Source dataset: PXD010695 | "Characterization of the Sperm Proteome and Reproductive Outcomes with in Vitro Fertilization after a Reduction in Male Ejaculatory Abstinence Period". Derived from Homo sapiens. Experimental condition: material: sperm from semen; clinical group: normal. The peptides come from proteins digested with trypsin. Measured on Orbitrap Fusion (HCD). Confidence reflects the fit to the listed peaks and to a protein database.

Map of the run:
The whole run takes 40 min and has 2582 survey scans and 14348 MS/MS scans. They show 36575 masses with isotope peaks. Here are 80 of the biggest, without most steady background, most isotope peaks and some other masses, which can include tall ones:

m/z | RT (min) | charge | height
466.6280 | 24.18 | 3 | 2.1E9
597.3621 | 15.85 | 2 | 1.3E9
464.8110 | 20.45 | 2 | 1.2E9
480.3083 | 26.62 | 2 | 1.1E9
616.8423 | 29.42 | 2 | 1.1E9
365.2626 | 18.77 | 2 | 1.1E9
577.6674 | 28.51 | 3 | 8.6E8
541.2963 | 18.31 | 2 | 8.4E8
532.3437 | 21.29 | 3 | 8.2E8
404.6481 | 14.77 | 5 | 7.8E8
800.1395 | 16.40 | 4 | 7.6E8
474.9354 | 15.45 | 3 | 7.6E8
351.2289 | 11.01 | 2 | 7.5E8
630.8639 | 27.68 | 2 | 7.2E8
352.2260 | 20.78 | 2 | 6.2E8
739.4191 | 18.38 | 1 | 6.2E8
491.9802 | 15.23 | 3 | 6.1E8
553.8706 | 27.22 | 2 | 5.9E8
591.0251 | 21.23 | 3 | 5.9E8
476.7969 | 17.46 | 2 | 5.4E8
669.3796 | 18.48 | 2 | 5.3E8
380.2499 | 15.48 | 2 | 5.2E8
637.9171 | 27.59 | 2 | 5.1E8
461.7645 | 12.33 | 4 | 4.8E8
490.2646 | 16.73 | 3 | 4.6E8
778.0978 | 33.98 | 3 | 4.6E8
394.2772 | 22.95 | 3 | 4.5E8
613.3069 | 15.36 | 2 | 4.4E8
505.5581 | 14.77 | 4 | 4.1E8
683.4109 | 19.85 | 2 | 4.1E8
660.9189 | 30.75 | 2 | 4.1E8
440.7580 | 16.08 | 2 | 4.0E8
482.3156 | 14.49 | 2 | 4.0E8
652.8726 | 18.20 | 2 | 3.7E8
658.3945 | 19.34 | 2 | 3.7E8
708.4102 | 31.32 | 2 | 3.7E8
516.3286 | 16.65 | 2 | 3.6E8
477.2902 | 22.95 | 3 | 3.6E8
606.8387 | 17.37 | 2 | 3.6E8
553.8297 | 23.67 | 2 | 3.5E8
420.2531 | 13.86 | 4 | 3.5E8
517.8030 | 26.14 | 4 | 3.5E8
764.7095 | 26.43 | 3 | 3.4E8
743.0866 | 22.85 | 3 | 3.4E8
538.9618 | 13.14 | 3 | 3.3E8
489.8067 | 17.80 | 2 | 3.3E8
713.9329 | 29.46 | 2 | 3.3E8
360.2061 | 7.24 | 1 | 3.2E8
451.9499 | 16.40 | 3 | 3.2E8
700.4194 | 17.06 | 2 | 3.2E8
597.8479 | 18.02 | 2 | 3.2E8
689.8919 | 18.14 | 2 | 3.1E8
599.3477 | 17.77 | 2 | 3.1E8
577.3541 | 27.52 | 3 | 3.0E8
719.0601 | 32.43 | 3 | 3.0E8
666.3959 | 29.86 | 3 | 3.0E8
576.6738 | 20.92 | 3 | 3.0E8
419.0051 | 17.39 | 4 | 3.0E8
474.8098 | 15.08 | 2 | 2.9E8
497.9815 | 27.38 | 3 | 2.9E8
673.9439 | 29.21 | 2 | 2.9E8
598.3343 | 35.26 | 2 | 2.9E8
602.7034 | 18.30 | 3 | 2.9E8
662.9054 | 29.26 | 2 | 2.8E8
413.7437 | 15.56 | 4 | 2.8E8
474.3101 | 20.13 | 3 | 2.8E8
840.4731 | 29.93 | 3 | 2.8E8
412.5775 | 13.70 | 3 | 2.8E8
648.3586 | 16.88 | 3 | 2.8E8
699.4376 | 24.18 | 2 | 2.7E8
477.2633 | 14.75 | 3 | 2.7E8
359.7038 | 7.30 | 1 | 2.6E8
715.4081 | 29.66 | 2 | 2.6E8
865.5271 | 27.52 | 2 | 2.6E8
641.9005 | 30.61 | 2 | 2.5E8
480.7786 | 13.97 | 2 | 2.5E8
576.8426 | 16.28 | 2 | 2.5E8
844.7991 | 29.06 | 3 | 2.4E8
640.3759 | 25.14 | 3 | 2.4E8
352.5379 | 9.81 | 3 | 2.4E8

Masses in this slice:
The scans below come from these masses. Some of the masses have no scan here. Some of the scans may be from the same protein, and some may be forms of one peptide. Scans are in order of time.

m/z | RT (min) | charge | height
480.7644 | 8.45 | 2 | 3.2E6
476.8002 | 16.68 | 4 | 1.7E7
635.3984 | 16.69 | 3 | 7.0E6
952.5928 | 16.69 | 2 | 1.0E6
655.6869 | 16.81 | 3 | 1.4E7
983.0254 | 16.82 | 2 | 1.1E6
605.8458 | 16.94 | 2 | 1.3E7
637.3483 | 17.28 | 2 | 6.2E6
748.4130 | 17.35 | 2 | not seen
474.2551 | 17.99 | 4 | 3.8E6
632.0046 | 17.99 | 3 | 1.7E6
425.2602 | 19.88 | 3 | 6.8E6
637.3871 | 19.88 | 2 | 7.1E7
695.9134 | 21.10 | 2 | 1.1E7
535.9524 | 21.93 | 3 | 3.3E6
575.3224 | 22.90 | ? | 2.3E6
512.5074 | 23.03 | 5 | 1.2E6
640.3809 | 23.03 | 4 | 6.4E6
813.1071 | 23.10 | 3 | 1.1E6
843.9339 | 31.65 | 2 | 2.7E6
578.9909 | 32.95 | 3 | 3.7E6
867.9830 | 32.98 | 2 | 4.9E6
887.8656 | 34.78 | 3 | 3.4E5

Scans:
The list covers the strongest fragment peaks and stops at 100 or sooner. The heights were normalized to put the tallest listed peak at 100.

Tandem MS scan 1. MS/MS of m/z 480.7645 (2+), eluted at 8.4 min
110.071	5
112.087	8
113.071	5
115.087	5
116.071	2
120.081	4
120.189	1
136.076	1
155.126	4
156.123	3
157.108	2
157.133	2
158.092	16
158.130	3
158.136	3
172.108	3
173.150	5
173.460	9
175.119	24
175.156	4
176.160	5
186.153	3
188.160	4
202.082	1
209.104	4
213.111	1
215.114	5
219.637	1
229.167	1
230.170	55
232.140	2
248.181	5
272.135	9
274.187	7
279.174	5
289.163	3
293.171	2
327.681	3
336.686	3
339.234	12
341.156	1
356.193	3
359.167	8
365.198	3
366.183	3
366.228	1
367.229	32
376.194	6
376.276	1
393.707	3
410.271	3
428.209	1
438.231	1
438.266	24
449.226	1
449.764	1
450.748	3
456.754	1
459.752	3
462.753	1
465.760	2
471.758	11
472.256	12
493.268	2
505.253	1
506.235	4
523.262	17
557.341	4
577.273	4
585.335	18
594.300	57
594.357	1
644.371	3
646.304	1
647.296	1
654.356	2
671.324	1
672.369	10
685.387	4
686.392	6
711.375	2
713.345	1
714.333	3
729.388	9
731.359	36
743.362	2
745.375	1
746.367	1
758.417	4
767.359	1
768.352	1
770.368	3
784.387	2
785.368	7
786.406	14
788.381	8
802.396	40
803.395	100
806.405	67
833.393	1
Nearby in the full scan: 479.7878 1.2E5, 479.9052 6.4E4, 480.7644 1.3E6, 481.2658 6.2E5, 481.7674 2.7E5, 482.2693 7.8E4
What each peak is: y6+ at 594.30; whole tag at 230.17; b1+ at 367.23; y1+ at 175.12; b2+ at 438.27; b3+ at 585.34; y5+ at 523.26; y1-NH3+ at 158.09; b6+ at 786.41; precursor-NH3++ at 472.26; a1+ at 339.23; precursor-H2O++ at 471.76; b4+ at 672.37; y3-NH3+ at 272.14; b5+ at 729.39; y4-NH3+ at 359.17; imm. R-NH3 at 112.09; y4+ at 376.19; imm. H at 110.07; y2-NH3+ at 215.11; y6-NH3+ at 577.27; a6+ at 758.42; y5-NH3+ at 506.24; a3+ at 557.34; imm. F at 120.08; y3+ at 289.16; b5++ at 365.20; b5-H2O++ at 356.19; b4++ at 336.69; a4+ at 644.37; a2+ at 410.27; b6++ at 393.71; b4-H2O++ at 327.68; y1-H2O+ at 157.11; b4-H2O+ at 654.36; y2+ at 232.14; b5-H2O+ at 711.38; SGG internal at 202.08; y5-H2O+ at 505.25
Proposed peptide: [TMT6plex]-HAFSGGR
Estimated confidence: 0.99
Next best: none

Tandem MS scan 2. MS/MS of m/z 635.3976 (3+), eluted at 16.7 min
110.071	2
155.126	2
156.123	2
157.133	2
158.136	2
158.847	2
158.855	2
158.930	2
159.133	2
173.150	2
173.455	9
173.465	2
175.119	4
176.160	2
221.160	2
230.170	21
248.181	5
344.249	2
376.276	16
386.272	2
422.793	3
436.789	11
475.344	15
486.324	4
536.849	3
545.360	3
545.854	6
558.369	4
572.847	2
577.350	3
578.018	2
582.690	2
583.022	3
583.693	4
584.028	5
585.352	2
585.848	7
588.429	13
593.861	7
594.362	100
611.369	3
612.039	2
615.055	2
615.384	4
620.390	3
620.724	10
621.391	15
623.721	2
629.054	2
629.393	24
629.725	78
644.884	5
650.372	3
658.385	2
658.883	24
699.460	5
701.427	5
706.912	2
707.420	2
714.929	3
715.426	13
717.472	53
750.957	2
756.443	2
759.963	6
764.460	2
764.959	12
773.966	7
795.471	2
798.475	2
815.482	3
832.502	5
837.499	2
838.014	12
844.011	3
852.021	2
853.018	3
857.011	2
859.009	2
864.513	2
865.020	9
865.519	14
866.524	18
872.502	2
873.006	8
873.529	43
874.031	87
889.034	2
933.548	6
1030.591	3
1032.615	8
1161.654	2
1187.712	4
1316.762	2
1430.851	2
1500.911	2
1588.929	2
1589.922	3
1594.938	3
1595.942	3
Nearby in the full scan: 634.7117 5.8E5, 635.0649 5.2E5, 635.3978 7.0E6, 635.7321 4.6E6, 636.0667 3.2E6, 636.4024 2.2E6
What each peak is: b6++ at 594.36; precursor-NH3+++ at 629.73; y4+ at 717.47; b7++ at 658.88; precursor-H2O+++ at 629.39; whole tag at 230.17; y1+ at 376.28; y2+ at 475.34; y3+ at 588.43; b8++ at 715.43; b9++ at 764.96; b3++ at 436.79; y7+ at 1032.62; b6-NH3++ at 585.85; y9++ at 759.96; y6+ at 933.55; y5+ at 832.50; y4-H2O+ at 699.46; b4++ at 486.32; b6+ at 1187.71; b5++ at 536.85; b7-NH3++ at 650.37; b1+ at 386.27; b8-NH3++ iso1 at 707.42; b9-NH3++ at 756.44; b6-H2O++ at 585.35; y9-H2O++ at 750.96; b8-NH3++ at 706.91; b7+ at 1316.76; y8+ at 1161.65; y9-H2O+ at 1500.91
Proposed peptide: [TMT6plex]-RK[TMT6plex]EVTDEIVK[TMT6plex]
Estimated confidence: 0.99
Next best: none

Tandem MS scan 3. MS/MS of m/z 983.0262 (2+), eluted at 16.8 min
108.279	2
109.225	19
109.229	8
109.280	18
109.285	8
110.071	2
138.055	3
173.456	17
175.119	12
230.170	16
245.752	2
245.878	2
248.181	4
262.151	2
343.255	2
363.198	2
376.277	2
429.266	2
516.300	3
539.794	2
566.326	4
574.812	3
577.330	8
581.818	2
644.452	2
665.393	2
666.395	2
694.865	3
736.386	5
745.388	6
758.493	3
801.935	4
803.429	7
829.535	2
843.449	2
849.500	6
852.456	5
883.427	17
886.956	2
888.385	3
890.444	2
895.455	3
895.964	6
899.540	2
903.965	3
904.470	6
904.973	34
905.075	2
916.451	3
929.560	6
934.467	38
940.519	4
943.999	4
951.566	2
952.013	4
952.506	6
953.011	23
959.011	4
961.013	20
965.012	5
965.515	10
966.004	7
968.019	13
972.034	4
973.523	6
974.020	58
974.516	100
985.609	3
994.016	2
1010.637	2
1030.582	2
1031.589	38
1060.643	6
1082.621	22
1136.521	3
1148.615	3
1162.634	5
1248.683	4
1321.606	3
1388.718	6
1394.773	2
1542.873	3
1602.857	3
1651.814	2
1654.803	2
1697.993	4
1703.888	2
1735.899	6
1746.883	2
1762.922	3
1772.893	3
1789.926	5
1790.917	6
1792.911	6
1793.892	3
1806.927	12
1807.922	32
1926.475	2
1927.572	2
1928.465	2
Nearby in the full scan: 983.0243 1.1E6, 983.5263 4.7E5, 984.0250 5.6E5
What each peak is: precursor-NH3++ at 974.52; precursor-H2O++ at 974.02; y8+ at 934.47; b6+ at 1031.59; whole tag at 230.17; y1+ at 175.12; y5+ at 577.33; y7+ at 803.43; b13++ at 895.96; b10++ at 745.39; b9+ at 1388.72; b7+ at 1162.63; b10-H2O++ at 736.39; b12++ at 852.46; b11++ at 801.94; y12+ at 1321.61; y10+ at 1136.52; b9++ at 694.87; b3+ at 758.49; y8-H2O+ at 916.45; b11+ at 1602.86; y3+ at 363.20; b2+ at 644.45; b5-NH3+ at 899.54; y2+ at 262.15; b4+ at 829.54; b7++ at 581.82; b12-H2O++ at 843.45
Proposed peptide: [TMT6plex]-GK[TMT6plex]NASDMPETITSR
Estimated confidence: 0.99
Next best: none

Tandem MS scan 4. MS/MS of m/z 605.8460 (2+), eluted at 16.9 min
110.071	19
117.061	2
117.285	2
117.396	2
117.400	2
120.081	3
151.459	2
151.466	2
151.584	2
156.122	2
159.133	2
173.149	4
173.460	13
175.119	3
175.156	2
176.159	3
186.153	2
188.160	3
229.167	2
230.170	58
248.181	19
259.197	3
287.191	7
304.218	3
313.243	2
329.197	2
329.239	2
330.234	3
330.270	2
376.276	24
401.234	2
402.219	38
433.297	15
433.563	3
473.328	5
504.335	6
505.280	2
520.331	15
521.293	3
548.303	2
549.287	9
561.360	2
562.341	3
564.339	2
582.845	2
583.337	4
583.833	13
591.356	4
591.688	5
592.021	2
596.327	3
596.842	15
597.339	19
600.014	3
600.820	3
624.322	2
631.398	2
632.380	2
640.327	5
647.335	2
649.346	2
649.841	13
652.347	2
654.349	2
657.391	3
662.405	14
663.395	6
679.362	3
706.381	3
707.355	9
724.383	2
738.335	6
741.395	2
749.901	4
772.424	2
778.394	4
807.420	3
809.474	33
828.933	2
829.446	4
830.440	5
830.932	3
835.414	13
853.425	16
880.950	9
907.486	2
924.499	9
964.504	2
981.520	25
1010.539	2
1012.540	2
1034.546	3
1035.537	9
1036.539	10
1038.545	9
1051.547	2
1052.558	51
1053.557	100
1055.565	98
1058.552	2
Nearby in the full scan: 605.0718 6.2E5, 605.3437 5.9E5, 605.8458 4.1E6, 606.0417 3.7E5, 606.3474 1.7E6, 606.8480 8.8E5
What each peak is: whole tag at 230.17; y1+ at 376.28; precursor-H2O++ iso1 at 597.34; y2+ at 433.30; precursor-H2O++ at 596.84; b6+ at 835.41; y6+ at 924.50; b1+ at 287.19; b5+ at 778.39; imm. F at 120.08; a1+ at 259.20; a6+ at 807.42; y3+ at 562.34; b3+ at 548.30; b2+ at 401.23; b4+ at 649.35
Proposed peptide: [TMT6plex]-GNFTEGK[TMT6plex]
Estimated confidence: 0.80
Next best: none

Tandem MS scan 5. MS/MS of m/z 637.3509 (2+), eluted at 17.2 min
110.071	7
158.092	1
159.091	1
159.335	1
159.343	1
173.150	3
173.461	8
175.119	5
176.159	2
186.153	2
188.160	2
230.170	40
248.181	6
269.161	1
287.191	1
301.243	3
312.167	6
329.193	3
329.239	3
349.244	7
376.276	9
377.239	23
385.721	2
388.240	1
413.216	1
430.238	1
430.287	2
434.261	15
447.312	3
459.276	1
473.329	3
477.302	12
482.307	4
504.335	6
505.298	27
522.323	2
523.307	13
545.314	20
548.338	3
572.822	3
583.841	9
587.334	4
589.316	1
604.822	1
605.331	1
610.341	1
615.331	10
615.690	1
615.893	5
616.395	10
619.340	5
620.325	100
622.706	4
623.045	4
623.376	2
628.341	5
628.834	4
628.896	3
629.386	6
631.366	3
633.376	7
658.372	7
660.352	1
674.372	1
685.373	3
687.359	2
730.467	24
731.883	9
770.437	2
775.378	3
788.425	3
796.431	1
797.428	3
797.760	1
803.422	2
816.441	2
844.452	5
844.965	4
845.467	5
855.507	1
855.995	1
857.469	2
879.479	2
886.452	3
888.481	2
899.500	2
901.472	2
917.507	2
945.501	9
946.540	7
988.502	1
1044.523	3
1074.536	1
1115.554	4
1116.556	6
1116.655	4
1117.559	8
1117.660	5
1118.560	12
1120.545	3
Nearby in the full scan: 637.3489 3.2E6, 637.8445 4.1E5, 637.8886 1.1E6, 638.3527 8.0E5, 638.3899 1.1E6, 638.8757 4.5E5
What each peak is: whole tag at 230.17; b7+ at 945.50; b5+ at 658.37; y3-NH3+ at 312.17; y1+ at 175.12; precursor-H2O++ at 628.34; b6+ at 844.45; precursor-NH3++ at 628.83; b4+ at 587.33; y3+ at 329.19; y8+ at 886.45; y6+ at 687.36; a7+ at 917.51; imm. W at 159.09; y1-NH3+ at 158.09; y4+ at 430.24; b3+ at 459.28; b1+ at 287.19; b2+ at 388.24; y4-NH3+ at 413.22
Proposed peptide: [TMT6plex]-GTAQAWTPGR
Estimated confidence: 0.90
Next best: none
Apparently also in the isolation window: [TMT6plex]-VTDPSVAK[TMT6plex] [z=2] - y1+ at 376.28; b2+ at 430.29; y2+ at 447.31; b3+ at 545.31; y5+ at 730.47; b7+ at 899.50; y7+ at 946.54

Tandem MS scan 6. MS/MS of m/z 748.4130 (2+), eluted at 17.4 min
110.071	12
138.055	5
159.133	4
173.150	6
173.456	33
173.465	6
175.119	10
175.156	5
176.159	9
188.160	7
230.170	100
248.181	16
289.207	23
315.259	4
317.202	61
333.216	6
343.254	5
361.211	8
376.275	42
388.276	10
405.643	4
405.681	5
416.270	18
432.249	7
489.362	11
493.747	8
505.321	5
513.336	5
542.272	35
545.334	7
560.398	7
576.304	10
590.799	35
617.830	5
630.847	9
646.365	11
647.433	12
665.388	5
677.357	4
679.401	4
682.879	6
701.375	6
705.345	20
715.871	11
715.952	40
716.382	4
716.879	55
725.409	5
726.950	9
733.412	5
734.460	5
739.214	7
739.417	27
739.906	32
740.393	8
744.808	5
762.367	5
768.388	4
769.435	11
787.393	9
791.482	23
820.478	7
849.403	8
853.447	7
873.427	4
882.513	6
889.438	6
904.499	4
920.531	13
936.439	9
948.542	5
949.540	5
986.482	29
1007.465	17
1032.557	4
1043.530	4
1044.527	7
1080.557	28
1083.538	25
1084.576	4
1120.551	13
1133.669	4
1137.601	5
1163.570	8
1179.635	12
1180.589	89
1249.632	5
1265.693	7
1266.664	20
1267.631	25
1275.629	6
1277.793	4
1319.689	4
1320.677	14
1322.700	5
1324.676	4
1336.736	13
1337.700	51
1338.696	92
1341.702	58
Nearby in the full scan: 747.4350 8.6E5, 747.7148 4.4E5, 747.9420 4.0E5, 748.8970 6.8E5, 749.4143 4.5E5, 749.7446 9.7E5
What each peak is: whole tag at 230.17; b1+ at 317.20; y1+ at 376.28; precursor-NH3++ at 739.91; y8+ at 1080.56; precursor-H2O++ at 739.42; y6+ at 791.48; a1+ at 289.21; b4+ at 705.35; b2+ at 416.27; b8+ at 1007.47; y7+ at 920.53; b9+ at 1120.55; y9+ at 1179.64; y4+ at 647.43; y2+ at 489.36; b3+ at 576.30; a2+ at 388.28; b7+ at 936.44; b6+ at 849.40; y3+ at 560.40; b5+ at 762.37; y5+ at 734.46
Proposed peptide: [TMT6plex]-SVC[Carbamidomethyl]EGSSALK[TMT6plex]
Estimated confidence: 0.99
Next best: none

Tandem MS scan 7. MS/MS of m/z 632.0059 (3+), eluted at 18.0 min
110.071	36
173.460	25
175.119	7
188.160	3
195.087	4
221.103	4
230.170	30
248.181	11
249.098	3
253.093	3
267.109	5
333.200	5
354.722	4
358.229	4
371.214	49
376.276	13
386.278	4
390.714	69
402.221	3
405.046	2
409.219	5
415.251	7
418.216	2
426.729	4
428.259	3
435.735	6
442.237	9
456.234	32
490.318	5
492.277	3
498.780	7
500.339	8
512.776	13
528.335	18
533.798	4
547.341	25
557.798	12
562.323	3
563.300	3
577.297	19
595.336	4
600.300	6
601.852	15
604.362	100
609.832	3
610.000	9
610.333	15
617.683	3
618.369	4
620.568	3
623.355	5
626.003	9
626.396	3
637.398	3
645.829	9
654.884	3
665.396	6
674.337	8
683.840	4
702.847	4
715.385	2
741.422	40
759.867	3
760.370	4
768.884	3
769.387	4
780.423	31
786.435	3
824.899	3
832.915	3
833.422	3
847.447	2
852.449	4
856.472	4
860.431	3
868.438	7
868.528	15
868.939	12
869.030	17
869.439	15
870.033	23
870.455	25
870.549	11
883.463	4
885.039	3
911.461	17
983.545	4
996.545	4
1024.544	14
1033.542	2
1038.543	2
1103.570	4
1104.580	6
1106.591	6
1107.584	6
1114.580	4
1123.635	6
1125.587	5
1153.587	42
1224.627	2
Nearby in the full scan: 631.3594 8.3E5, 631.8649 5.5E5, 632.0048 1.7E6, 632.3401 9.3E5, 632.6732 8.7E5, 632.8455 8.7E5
What each peak is: y4+ at 604.36; b5++ at 390.71; y5++ at 371.21; b8+ at 1153.59; y5+ at 741.42; imm. H at 110.07; b6++ at 456.23; b5+ at 780.42; whole tag at 230.17; y3+ at 547.34; y6+ at 870.46; b8++ at 577.30; b3+ at 528.34; b6+ at 911.46; b7+ at 1024.54; y1+ at 376.28; b7++ at 512.78; y8++ at 557.80; precursor-H2O+++ at 626.00; b9++ at 645.83; b10++ at 674.34; a3+ at 500.34; b2+ at 415.25; b4+ at 665.40; y6++ at 435.74; a8+ at 1125.59; y2+ at 490.32; EH internal at 267.11; b4++ at 333.20; y6-H2O+ at 852.45; y7+ at 983.55; HG internal at 195.09; b1+ at 358.23; a7+ at 996.55; a6+ at 883.46; y10++ at 683.84; y6-H2O++ at 426.73; b12++ iso1 at 760.37; b11++ at 702.85; y8+ at 1114.58; a4+ at 637.40; b12++ at 759.87; EH-H2O internal at 249.10; HD internal at 253.09; y7++ at 492.28
Proposed peptide: [TMT6plex]-QGIHDMLEHGGNK[TMT6plex]
Estimated confidence: 0.99
Next best: none

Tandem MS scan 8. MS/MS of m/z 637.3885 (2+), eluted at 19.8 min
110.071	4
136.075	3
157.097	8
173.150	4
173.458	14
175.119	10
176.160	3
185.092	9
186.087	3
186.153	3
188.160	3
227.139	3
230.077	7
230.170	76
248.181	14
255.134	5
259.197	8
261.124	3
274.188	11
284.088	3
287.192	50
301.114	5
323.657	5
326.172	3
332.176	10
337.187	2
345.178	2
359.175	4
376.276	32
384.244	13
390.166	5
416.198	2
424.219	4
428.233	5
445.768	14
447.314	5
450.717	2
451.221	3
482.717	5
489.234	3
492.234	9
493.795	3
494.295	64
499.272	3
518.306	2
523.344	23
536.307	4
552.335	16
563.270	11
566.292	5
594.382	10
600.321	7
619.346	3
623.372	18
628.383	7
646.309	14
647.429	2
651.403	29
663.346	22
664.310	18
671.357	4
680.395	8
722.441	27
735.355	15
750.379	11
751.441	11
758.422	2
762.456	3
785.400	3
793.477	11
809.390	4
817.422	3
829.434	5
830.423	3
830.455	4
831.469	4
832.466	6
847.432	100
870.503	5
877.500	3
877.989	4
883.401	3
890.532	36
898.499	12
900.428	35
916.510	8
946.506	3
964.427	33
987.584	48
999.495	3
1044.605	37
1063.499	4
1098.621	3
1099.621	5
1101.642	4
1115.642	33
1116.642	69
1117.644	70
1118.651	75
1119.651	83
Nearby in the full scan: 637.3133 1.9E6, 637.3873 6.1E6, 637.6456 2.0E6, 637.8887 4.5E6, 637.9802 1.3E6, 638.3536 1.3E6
What each peak is: whole tag at 230.17; y8++ at 494.30; b1+ at 287.19; y8+ at 987.58; y7+ at 890.53; y1+ at 376.28; y4+ at 651.40; y5+ at 722.44; y2+ at 523.34; b5+ at 623.37; b4+ at 552.34; y7++ at 445.77; b2+ at 384.24; b8+ at 898.50; y6+ at 793.48; y3+ at 594.38; b6+ at 680.40; a1+ at 259.20; precursor-H2O++ at 628.38; a8+ at 870.50; PPAA internal at 337.19
Proposed peptide: [TMT6plex]-GPPAAGAFK[TMT6plex]
Estimated confidence: 0.99
Next best: none

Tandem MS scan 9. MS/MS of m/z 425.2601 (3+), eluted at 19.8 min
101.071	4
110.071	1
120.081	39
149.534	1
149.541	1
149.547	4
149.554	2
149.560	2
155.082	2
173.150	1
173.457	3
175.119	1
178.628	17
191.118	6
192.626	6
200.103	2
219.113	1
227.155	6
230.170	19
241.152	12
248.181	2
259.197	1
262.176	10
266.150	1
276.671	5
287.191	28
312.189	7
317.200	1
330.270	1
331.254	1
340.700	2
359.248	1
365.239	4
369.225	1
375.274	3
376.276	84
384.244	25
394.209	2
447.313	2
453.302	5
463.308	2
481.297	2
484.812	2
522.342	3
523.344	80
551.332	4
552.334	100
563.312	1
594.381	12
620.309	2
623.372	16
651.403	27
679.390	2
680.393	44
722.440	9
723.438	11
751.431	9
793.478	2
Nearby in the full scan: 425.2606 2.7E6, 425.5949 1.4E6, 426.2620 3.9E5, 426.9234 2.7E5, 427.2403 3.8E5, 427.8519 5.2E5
The same neutral mass as scan 8, at another charge and at about the same time. Shared peaks include that scan's b5+, b6+, y1+, y2+, y3+, y4+, y5+ and y6+.
What each peak is: b4+ at 552.33; y1+ at 376.28; y2+ at 523.34; b6+ at 680.39; imm. F at 120.08; b1+ at 287.19; y4+ at 651.40; b2+ at 384.24; whole tag at 230.17; b5+ at 623.37; y3+ at 594.38; a7+ at 723.44; y2++ at 262.18; b7+ at 751.43; y5+ at 722.44; AF-CO internal at 191.12; a3+ at 453.30; AAG internal at 200.10; y6+ at 793.48; b3+ at 481.30; PPAAG internal at 394.21; y1-NH3+ at 359.25; AF internal at 219.11; PPA internal at 266.15; a1+ at 259.20
Proposed peptide: [TMT6plex]-GPPAAGAFK[TMT6plex]
Estimated confidence: 0.99
Next best: none

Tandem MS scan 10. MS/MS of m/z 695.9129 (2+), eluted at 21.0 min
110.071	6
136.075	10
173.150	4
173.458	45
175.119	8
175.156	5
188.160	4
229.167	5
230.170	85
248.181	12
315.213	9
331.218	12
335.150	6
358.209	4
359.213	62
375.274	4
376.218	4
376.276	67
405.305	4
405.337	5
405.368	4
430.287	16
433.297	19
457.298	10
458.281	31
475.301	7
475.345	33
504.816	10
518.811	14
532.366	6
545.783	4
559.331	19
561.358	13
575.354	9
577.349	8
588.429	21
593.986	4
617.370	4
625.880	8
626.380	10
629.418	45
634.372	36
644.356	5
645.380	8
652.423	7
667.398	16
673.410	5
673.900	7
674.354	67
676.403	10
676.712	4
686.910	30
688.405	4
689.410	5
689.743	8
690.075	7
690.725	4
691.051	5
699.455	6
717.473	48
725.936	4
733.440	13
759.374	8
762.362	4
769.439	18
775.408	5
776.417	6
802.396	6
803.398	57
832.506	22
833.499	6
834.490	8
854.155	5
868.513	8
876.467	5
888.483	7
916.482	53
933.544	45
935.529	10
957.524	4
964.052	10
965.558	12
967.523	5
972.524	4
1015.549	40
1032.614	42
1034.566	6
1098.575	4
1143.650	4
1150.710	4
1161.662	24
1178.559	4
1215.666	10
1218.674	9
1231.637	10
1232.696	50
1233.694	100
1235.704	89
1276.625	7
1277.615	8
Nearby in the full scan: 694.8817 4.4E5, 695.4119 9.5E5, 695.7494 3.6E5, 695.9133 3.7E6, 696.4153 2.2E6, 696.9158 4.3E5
Compared with scan 2, the neutral mass is about 513.36 Da lighter. Shared peaks include scan 2's y1+, y2+, y3+, y4+, y6+ and y7+. Shifted by that mass: that scan's b6+ to 674.35 (b4+ here), b7+ to 803.40 (b5+ here).
What each peak is: whole tag at 230.17; y1+ at 376.28; b4+ at 674.35; b1+ at 359.21; b5+ at 803.40; b6+ at 916.48; y4+ at 717.47; y6+ at 933.54; y7+ at 1032.61; b7+ at 1015.55; y2+ at 475.35; b2+ at 458.28; precursor-H2O++ at 686.91; y3+ at 588.43; b3+ at 559.33; a2+ at 430.29; a1+ at 331.22; a6+ at 888.48; y4-H2O+ at 699.46; a5+ at 775.41
Proposed peptide: [TMT6plex]-EVTDEIVK[TMT6plex]
Estimated confidence: 0.99
Next best: none
Apparently also in the isolation window: [TMT6plex]-K[TMT6plex]FTNSLTTVGSNK[TMT6plex] [z=3] - y3+ at 577.35; y4+ at 634.37; y5+ at 733.44; y6+ at 834.49

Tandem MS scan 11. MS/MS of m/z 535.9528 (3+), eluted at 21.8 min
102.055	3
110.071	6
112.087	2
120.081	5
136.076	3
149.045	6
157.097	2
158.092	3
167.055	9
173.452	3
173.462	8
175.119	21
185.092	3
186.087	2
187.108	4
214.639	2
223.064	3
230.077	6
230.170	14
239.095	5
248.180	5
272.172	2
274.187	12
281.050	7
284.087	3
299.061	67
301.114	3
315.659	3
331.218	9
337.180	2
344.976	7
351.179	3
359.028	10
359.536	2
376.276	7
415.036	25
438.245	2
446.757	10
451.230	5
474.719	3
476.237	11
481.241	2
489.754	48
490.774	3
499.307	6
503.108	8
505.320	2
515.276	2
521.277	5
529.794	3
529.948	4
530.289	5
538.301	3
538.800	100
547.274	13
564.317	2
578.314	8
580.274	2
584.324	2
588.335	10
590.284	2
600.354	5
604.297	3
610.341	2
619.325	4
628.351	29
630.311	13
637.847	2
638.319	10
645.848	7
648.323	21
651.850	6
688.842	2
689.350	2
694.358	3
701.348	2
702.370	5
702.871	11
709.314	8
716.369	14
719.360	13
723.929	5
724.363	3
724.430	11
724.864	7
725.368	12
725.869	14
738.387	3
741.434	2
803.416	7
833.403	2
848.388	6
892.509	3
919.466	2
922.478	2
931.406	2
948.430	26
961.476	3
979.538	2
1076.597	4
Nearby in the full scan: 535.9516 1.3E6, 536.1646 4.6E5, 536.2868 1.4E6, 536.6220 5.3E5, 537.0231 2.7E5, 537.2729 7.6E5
What each peak is: y7++ at 489.75; b4+ at 628.35; y1+ at 175.12; b10++ at 716.37; whole tag at 230.17; y10++ at 638.32; b1+ at 331.22; b8++ at 578.31; y5+ at 709.31; y6-NH3+ at 848.39; b3+ at 499.31; b9++ at 651.85; imm. F at 120.08; y3+ at 451.23; a4+ at 600.35; precursor-H2O+++ at 529.95; y1-NH3+ at 158.09; imm. E at 102.06; y7-NH3+ at 961.48; b4-H2O+ at 610.34; y4+ at 580.27; imm. R-NH3 at 112.09; y7-NH3++ at 481.24; b5+ at 741.43
Proposed peptide: [TMT6plex]-TPAEIREEFER
Estimated confidence: 0.99
Next best: none

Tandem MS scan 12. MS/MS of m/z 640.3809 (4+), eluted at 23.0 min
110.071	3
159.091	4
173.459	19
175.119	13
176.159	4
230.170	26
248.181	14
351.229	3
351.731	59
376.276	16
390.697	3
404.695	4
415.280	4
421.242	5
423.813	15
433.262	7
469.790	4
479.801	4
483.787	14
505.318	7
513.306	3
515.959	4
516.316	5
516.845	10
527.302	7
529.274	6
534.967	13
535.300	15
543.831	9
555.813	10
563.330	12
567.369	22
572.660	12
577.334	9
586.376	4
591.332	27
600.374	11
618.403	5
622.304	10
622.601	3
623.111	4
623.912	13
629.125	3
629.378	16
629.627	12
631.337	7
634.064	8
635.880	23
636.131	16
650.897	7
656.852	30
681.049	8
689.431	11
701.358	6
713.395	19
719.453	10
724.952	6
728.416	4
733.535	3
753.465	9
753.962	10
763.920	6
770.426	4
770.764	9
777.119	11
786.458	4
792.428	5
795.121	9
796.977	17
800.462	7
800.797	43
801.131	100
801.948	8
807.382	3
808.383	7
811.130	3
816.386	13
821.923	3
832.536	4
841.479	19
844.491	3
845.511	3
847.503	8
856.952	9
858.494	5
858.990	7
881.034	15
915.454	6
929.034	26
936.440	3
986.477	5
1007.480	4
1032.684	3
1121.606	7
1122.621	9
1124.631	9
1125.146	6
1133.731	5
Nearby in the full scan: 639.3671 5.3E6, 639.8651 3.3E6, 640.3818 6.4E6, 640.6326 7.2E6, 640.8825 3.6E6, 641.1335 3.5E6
What each peak is: b2++ at 351.73; b8++ at 656.85; b7++ at 591.33; y13++ at 929.03; whole tag at 230.17; precursor-H2O++++ at 635.88; y6++ at 567.37; b9++ at 713.40; y11++ at 796.98; y1+ at 376.28; precursor-NH3++++ at 636.13; y3++ at 423.81; b4++ at 483.79; y7++ at 623.91; y8++ at 689.43; b6++ at 555.81; y5++ at 516.85; y10++ iso1 at 753.96; y10++ at 753.47; b12++ at 856.95; y12++ at 847.50; b3++ at 433.26; b5++ at 527.30; b10++ at 763.92; y9++ at 724.95; y6+ at 1133.73; b11++ at 792.43; b14+++ at 728.42; y5+ at 1032.68; y2+ at 733.54
Proposed peptide: [TMT6plex]-K[TMT6plex]DYTSGAMLTGELK[TMT6plex]K[TMT6plex]
Estimated confidence: 0.99
Next best: none

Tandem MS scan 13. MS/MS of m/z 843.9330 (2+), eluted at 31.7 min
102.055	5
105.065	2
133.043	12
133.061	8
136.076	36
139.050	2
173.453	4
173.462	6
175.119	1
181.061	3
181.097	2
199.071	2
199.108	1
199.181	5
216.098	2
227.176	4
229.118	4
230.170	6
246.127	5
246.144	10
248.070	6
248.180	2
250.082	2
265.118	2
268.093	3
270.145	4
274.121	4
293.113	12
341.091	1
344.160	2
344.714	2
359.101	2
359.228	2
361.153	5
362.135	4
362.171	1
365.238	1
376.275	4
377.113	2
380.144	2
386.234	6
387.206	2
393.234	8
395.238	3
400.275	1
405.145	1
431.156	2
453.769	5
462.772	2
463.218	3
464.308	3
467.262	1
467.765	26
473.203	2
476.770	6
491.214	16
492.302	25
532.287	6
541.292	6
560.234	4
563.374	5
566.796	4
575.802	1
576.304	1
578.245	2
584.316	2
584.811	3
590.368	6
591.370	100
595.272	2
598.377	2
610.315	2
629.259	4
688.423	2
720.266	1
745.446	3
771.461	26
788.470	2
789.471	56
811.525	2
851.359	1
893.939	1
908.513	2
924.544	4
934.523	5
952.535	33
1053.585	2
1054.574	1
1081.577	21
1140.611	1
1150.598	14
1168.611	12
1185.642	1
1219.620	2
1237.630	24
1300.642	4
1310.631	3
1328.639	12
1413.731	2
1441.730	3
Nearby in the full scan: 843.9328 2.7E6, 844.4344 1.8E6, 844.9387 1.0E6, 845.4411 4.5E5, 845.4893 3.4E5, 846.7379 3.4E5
What each peak is: b3+ at 591.37; b5+ at 789.47; imm. Y at 136.08; b6+ at 952.54; b5-H2O+ at 771.46; b2+ at 492.30; b7+ at 1081.58; PTYE internal at 491.21; b8-H2O+ at 1150.60; YE internal at 293.11; b9+ at 1328.64; b8+ at 1168.61; imm. C(cam) at 133.04; y2+ at 246.14; y1+ at 133.06; b1+ at 393.23; whole tag at 230.17; SC[Carbamidomethyl] internal at 248.07; LL-CO internal at 199.18; a3+ at 563.37; imm. E at 102.06; b6-H2O+ at 934.52; C[Carbamidomethyl]L-CO internal at 246.13; SC[Carbamidomethyl]L internal at 361.15; a9+ at 1300.64; YES-H2O internal at 362.14; y2-NH3+ at 229.12; C[Carbamidomethyl]L internal at 274.12; LL internal at 227.18; a6+ at 924.54; b10+ at 1441.73; b9-H2O+ at 1310.63; a2+ at 464.31; a7+ at 1053.59; ESC[Carbamidomethyl]-H2O internal at 359.10; PTY-H2O internal at 344.16; PT-H2O internal at 181.10; a10+ at 1413.73; TY internal at 265.12; YES internal at 380.14; PTYES internal at 578.25; C[Carbamidomethyl]LL internal at 387.21; b4+ at 688.42; y3+ at 359.23; ESC[Carbamidomethyl] internal at 377.11; PT internal at 199.11; PTY internal at 362.17; a1+ at 365.24; a8+ at 1140.61
Proposed peptide: [TMT6plex]-YVVPTYESC[Carbamidomethyl]LLN
Estimated confidence: 0.99
Next best: none

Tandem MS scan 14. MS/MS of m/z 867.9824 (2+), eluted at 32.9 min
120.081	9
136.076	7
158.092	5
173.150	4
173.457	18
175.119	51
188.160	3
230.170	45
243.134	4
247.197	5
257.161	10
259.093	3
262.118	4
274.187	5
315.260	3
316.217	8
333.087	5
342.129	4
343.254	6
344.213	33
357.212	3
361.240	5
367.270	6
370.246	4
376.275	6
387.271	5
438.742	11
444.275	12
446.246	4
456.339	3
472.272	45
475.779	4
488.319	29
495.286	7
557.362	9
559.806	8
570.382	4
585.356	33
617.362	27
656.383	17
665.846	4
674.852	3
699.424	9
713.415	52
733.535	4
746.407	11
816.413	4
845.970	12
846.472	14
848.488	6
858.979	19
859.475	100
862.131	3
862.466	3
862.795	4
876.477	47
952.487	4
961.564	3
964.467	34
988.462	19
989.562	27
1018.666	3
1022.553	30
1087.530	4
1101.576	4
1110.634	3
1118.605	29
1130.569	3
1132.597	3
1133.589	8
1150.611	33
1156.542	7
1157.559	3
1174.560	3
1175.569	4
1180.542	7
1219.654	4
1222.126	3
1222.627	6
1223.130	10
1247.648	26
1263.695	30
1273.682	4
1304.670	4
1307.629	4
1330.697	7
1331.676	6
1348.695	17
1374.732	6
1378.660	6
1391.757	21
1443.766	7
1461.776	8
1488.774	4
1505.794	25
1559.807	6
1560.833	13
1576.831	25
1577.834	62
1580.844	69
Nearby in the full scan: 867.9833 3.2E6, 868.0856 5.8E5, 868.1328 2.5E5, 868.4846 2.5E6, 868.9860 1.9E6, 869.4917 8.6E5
What each peak is: b4+ at 713.42; y1+ at 175.12; b5+ at 876.48; whole tag at 230.17; b2+ at 472.27; b1+ at 344.21; y9+ at 1150.61; b3+ at 585.36; y8+ at 1022.55; y10+ at 1263.70; y4+ at 488.32; b7+ at 1118.61; y5+ at 617.36; b6+ at 989.56; b8+ at 1247.65; y11+ at 1391.76; precursor-H2O++ at 858.98; b9+ at 1348.70; a2+ at 444.28; y6+ at 746.41; y2-NH3+ at 257.16; a3+ at 557.36; b10+ at 1461.78; a1+ at 316.22; y9-NH3+ at 1133.59; b10-H2O+ at 1443.77; imm. Y at 136.08; a5+ at 848.49; b9-NH3+ at 1331.68; y11-NH3+ at 1374.73; y2+ at 274.19; y1-NH3+ at 158.09; y3+ at 387.27; b7-NH3+ at 1101.58; y3-NH3+ at 370.25; a8+ at 1219.65; LE internal at 243.13; EE internal at 259.09; a6+ at 961.56; y9-H2O+ at 1132.60
Proposed peptide: [TMT6plex]-NQLQYLEETLVR
Estimated confidence: 0.99
Next best: none
Apparently also in the isolation window: [TMT6plex]-ESPLC[Carbamidomethyl]GDVSFVTDPC[Carbamidomethyl]SLNAFR [z=3] - b2+ at 446.25; b4+ at 656.38; b5+ at 816.41; y8+ at 964.47; b7+ at 988.46; b8+ at 1087.53; b9+ at 1174.56; y10+ at 1180.54

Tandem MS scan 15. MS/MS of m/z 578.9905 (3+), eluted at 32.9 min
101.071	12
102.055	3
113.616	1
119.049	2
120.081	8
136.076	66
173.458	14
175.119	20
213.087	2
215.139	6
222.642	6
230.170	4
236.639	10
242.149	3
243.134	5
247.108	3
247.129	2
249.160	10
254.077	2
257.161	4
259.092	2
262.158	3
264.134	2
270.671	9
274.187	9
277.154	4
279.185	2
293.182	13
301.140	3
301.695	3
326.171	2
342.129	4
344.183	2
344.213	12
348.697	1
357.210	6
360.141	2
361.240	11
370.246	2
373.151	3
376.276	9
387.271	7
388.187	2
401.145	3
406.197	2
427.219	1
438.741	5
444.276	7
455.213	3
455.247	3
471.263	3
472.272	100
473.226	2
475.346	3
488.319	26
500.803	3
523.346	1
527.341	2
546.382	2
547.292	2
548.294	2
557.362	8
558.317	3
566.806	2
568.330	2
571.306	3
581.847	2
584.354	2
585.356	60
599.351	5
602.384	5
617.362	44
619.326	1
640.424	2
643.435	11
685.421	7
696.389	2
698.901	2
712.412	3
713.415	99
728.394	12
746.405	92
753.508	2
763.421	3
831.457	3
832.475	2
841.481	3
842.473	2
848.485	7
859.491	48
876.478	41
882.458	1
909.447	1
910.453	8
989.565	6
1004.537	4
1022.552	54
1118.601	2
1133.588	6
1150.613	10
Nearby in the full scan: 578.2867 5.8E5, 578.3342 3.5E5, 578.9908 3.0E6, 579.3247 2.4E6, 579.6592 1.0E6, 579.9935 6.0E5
The same neutral mass as scan 14, in a different charge state and at about the same time. Recurring here: scan 14's y1+, y2+, y3+, y4+, y5+, y6+, y8+ and y9+.
What each peak is: b2+ at 472.27; b4+ at 713.42; y6+ at 746.41; imm. Y at 136.08; b3+ at 585.36; y8+ at 1022.55; y7+ at 859.49; y5+ at 617.36; b5+ at 876.48; y4+ at 488.32; y1+ at 175.12; y6-H2O+ at 728.39; imm. Q at 101.07; b1+ at 344.21; YL-CO internal at 249.16; y9+ at 1150.61; y2+ at 274.19; a3+ at 557.36; a4+ at 685.42; a5+ at 848.49; y3+ at 387.27; a2+ at 444.28; b6+ at 989.57; y9-NH3+ at 1133.59; TL internal at 215.14; y5-H2O+ at 599.35; LE internal at 243.13; y2-NH3+ at 257.16; YL internal at 277.15; whole tag at 230.17; EET-H2O internal at 342.13; y8-H2O+ at 1004.54; b2-NH3+ at 455.25; y7-H2O+ at 841.48; imm. E at 102.06; QL internal at 242.15; EE internal at 259.09; EET internal at 360.14; b3-NH3+ at 568.33; y9-H2O++ at 566.81; b7+ at 1118.60; LEET internal at 473.23; y3-NH3+ at 370.25; ETL-H2O internal at 326.17; YLE-H2O internal at 388.19; YLE internal at 406.20; ETL internal at 344.18
Proposed peptide: [TMT6plex]-NQLQYLEETLVR
Estimated confidence: 0.99
Next best: none

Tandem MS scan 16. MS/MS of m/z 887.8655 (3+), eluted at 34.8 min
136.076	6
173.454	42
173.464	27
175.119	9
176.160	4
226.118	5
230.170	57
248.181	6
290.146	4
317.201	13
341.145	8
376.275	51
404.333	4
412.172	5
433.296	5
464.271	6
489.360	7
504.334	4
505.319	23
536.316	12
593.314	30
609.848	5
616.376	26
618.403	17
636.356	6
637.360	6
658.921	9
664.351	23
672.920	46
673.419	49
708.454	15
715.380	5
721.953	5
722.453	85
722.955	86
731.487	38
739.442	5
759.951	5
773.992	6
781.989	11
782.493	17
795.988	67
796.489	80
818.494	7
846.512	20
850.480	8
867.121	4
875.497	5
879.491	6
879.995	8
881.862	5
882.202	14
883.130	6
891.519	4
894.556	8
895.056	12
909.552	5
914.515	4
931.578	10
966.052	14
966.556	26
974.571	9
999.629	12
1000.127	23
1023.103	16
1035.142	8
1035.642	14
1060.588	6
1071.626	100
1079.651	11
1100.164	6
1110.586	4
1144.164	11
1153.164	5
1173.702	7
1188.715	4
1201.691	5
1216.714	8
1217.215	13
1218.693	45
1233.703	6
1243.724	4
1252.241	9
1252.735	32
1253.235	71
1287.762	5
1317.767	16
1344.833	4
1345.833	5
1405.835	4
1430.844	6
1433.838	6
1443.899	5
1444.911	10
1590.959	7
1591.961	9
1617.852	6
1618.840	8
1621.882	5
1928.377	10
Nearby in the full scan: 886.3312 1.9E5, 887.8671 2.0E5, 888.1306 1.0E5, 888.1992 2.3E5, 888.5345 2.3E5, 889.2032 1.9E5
What each peak is: y7+ at 1071.63; b9++ iso1 at 722.96; b9++ at 722.45; b10++ iso1 at 796.49; b10++ at 795.99; whole tag at 230.17; y1+ at 376.28; b8++ iso1 at 673.42; b8++ at 672.92; y8+ at 1218.69; y4+ at 731.49; b3+ at 593.31; b7++ at 616.38; b13++ iso1 at 966.56; b4+ at 664.35; y13++ iso1 at 1000.13; y2+ at 505.32; y5+ at 846.51; y3+ at 618.40; y9+ at 1317.77; y14++ iso1 at 1035.64; precursor-H2O+++ iso1 at 882.20; b13++ at 966.05; b1+ at 317.20; y11++ iso1 at 895.06; y13++ at 999.63; y7++ at 536.32; y6+ at 974.57; b10+ iso1 at 1591.96; y11++ at 894.56; y14++ at 1035.14; PQD internal at 341.15; b10+ at 1590.96; y10+ at 1430.84; b2+ at 464.27; a4+ at 636.36; b8+ iso1 at 1345.83; b9+ at 1443.90; y8++ at 609.85; precursor-H2O+++ at 881.86; PQ internal at 226.12; b8+ at 1344.83
Proposed peptide: [TMT6plex]-SFEAPIK[TMT6plex]LVFPQDLLEK[TMT6plex]
Estimated confidence: 0.99
Next best: none

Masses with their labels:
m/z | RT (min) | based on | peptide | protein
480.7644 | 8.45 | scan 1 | [TMT6plex]-HAFSGGR | WARS1
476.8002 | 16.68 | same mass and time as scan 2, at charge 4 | [TMT6plex]-RK[TMT6plex]EVTDEIVK[TMT6plex] | WARS1
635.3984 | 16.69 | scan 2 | [TMT6plex]-RK[TMT6plex]EVTDEIVK[TMT6plex] | WARS1
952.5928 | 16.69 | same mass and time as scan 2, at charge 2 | [TMT6plex]-RK[TMT6plex]EVTDEIVK[TMT6plex] | WARS1
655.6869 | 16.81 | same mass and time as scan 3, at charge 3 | [TMT6plex]-GK[TMT6plex]NASDMPETITSR | HM13
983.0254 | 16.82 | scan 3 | [TMT6plex]-GK[TMT6plex]NASDMPETITSR | HM13
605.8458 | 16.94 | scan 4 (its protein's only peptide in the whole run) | [TMT6plex]-GNFTEGK[TMT6plex] (uncertain) | STK33, if the peptide is right (rests on one peptide)
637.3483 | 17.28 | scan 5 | [TMT6plex]-GTAQAWTPGR | ODAD3
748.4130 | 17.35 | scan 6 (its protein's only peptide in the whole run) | [TMT6plex]-SVC[Carbamidomethyl]EGSSALK[TMT6plex] | LIFR (rests on one peptide)
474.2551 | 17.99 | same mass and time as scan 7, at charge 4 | [TMT6plex]-QGIHDMLEHGGNK[TMT6plex] | PACRG
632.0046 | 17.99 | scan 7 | [TMT6plex]-QGIHDMLEHGGNK[TMT6plex] | PACRG
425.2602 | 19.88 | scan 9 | [TMT6plex]-GPPAAGAFK[TMT6plex] | PACRG
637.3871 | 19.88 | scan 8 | [TMT6plex]-GPPAAGAFK[TMT6plex] | PACRG
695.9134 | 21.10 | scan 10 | [TMT6plex]-EVTDEIVK[TMT6plex] | WARS1
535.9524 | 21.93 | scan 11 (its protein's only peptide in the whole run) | [TMT6plex]-TPAEIREEFER | DNAJC11 (rests on one peptide)
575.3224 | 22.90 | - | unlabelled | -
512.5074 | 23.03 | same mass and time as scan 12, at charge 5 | [TMT6plex]-K[TMT6plex]DYTSGAMLTGELK[TMT6plex]K[TMT6plex] | WARS1
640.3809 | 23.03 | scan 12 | [TMT6plex]-K[TMT6plex]DYTSGAMLTGELK[TMT6plex]K[TMT6plex] | WARS1
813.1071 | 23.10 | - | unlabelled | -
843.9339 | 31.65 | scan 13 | [TMT6plex]-YVVPTYESC[Carbamidomethyl]LLN | PACRG
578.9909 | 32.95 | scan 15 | [TMT6plex]-NQLQYLEETLVR | ODAD3
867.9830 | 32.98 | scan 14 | [TMT6plex]-NQLQYLEETLVR | ODAD3
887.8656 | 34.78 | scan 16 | [TMT6plex]-SFEAPIK[TMT6plex]LVFPQDLLEK[TMT6plex] | HM13

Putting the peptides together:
- Scans 1, 2, 10 and 12: 4 peptides of Tryptophan--tRNA ligase, cytoplasmic (WARS1, P23381). These scans cover residues 375-381, 418-432 and 449-458 of its 471 residues.
- Scans 3 and 16: 2 peptides of Signal peptide peptidase (HM13, Q8TCT9). These scans cover residues 60-73 and 235-251 of its 377 residues.
- Scans 5, 14 and 15: 2 peptides of Outer dynein arm-docking complex subunit 3 (ODAD3, A5D8V7). These scans cover residues 43-52 and 281-292 of its 595 residues.
- Scans 7, 8, 9 and 13: 3 peptides of Parkin coregulated gene protein (PACRG, Q96M98). These scans cover residues 55-63, 129-141 and 285-296 of its 296 residues.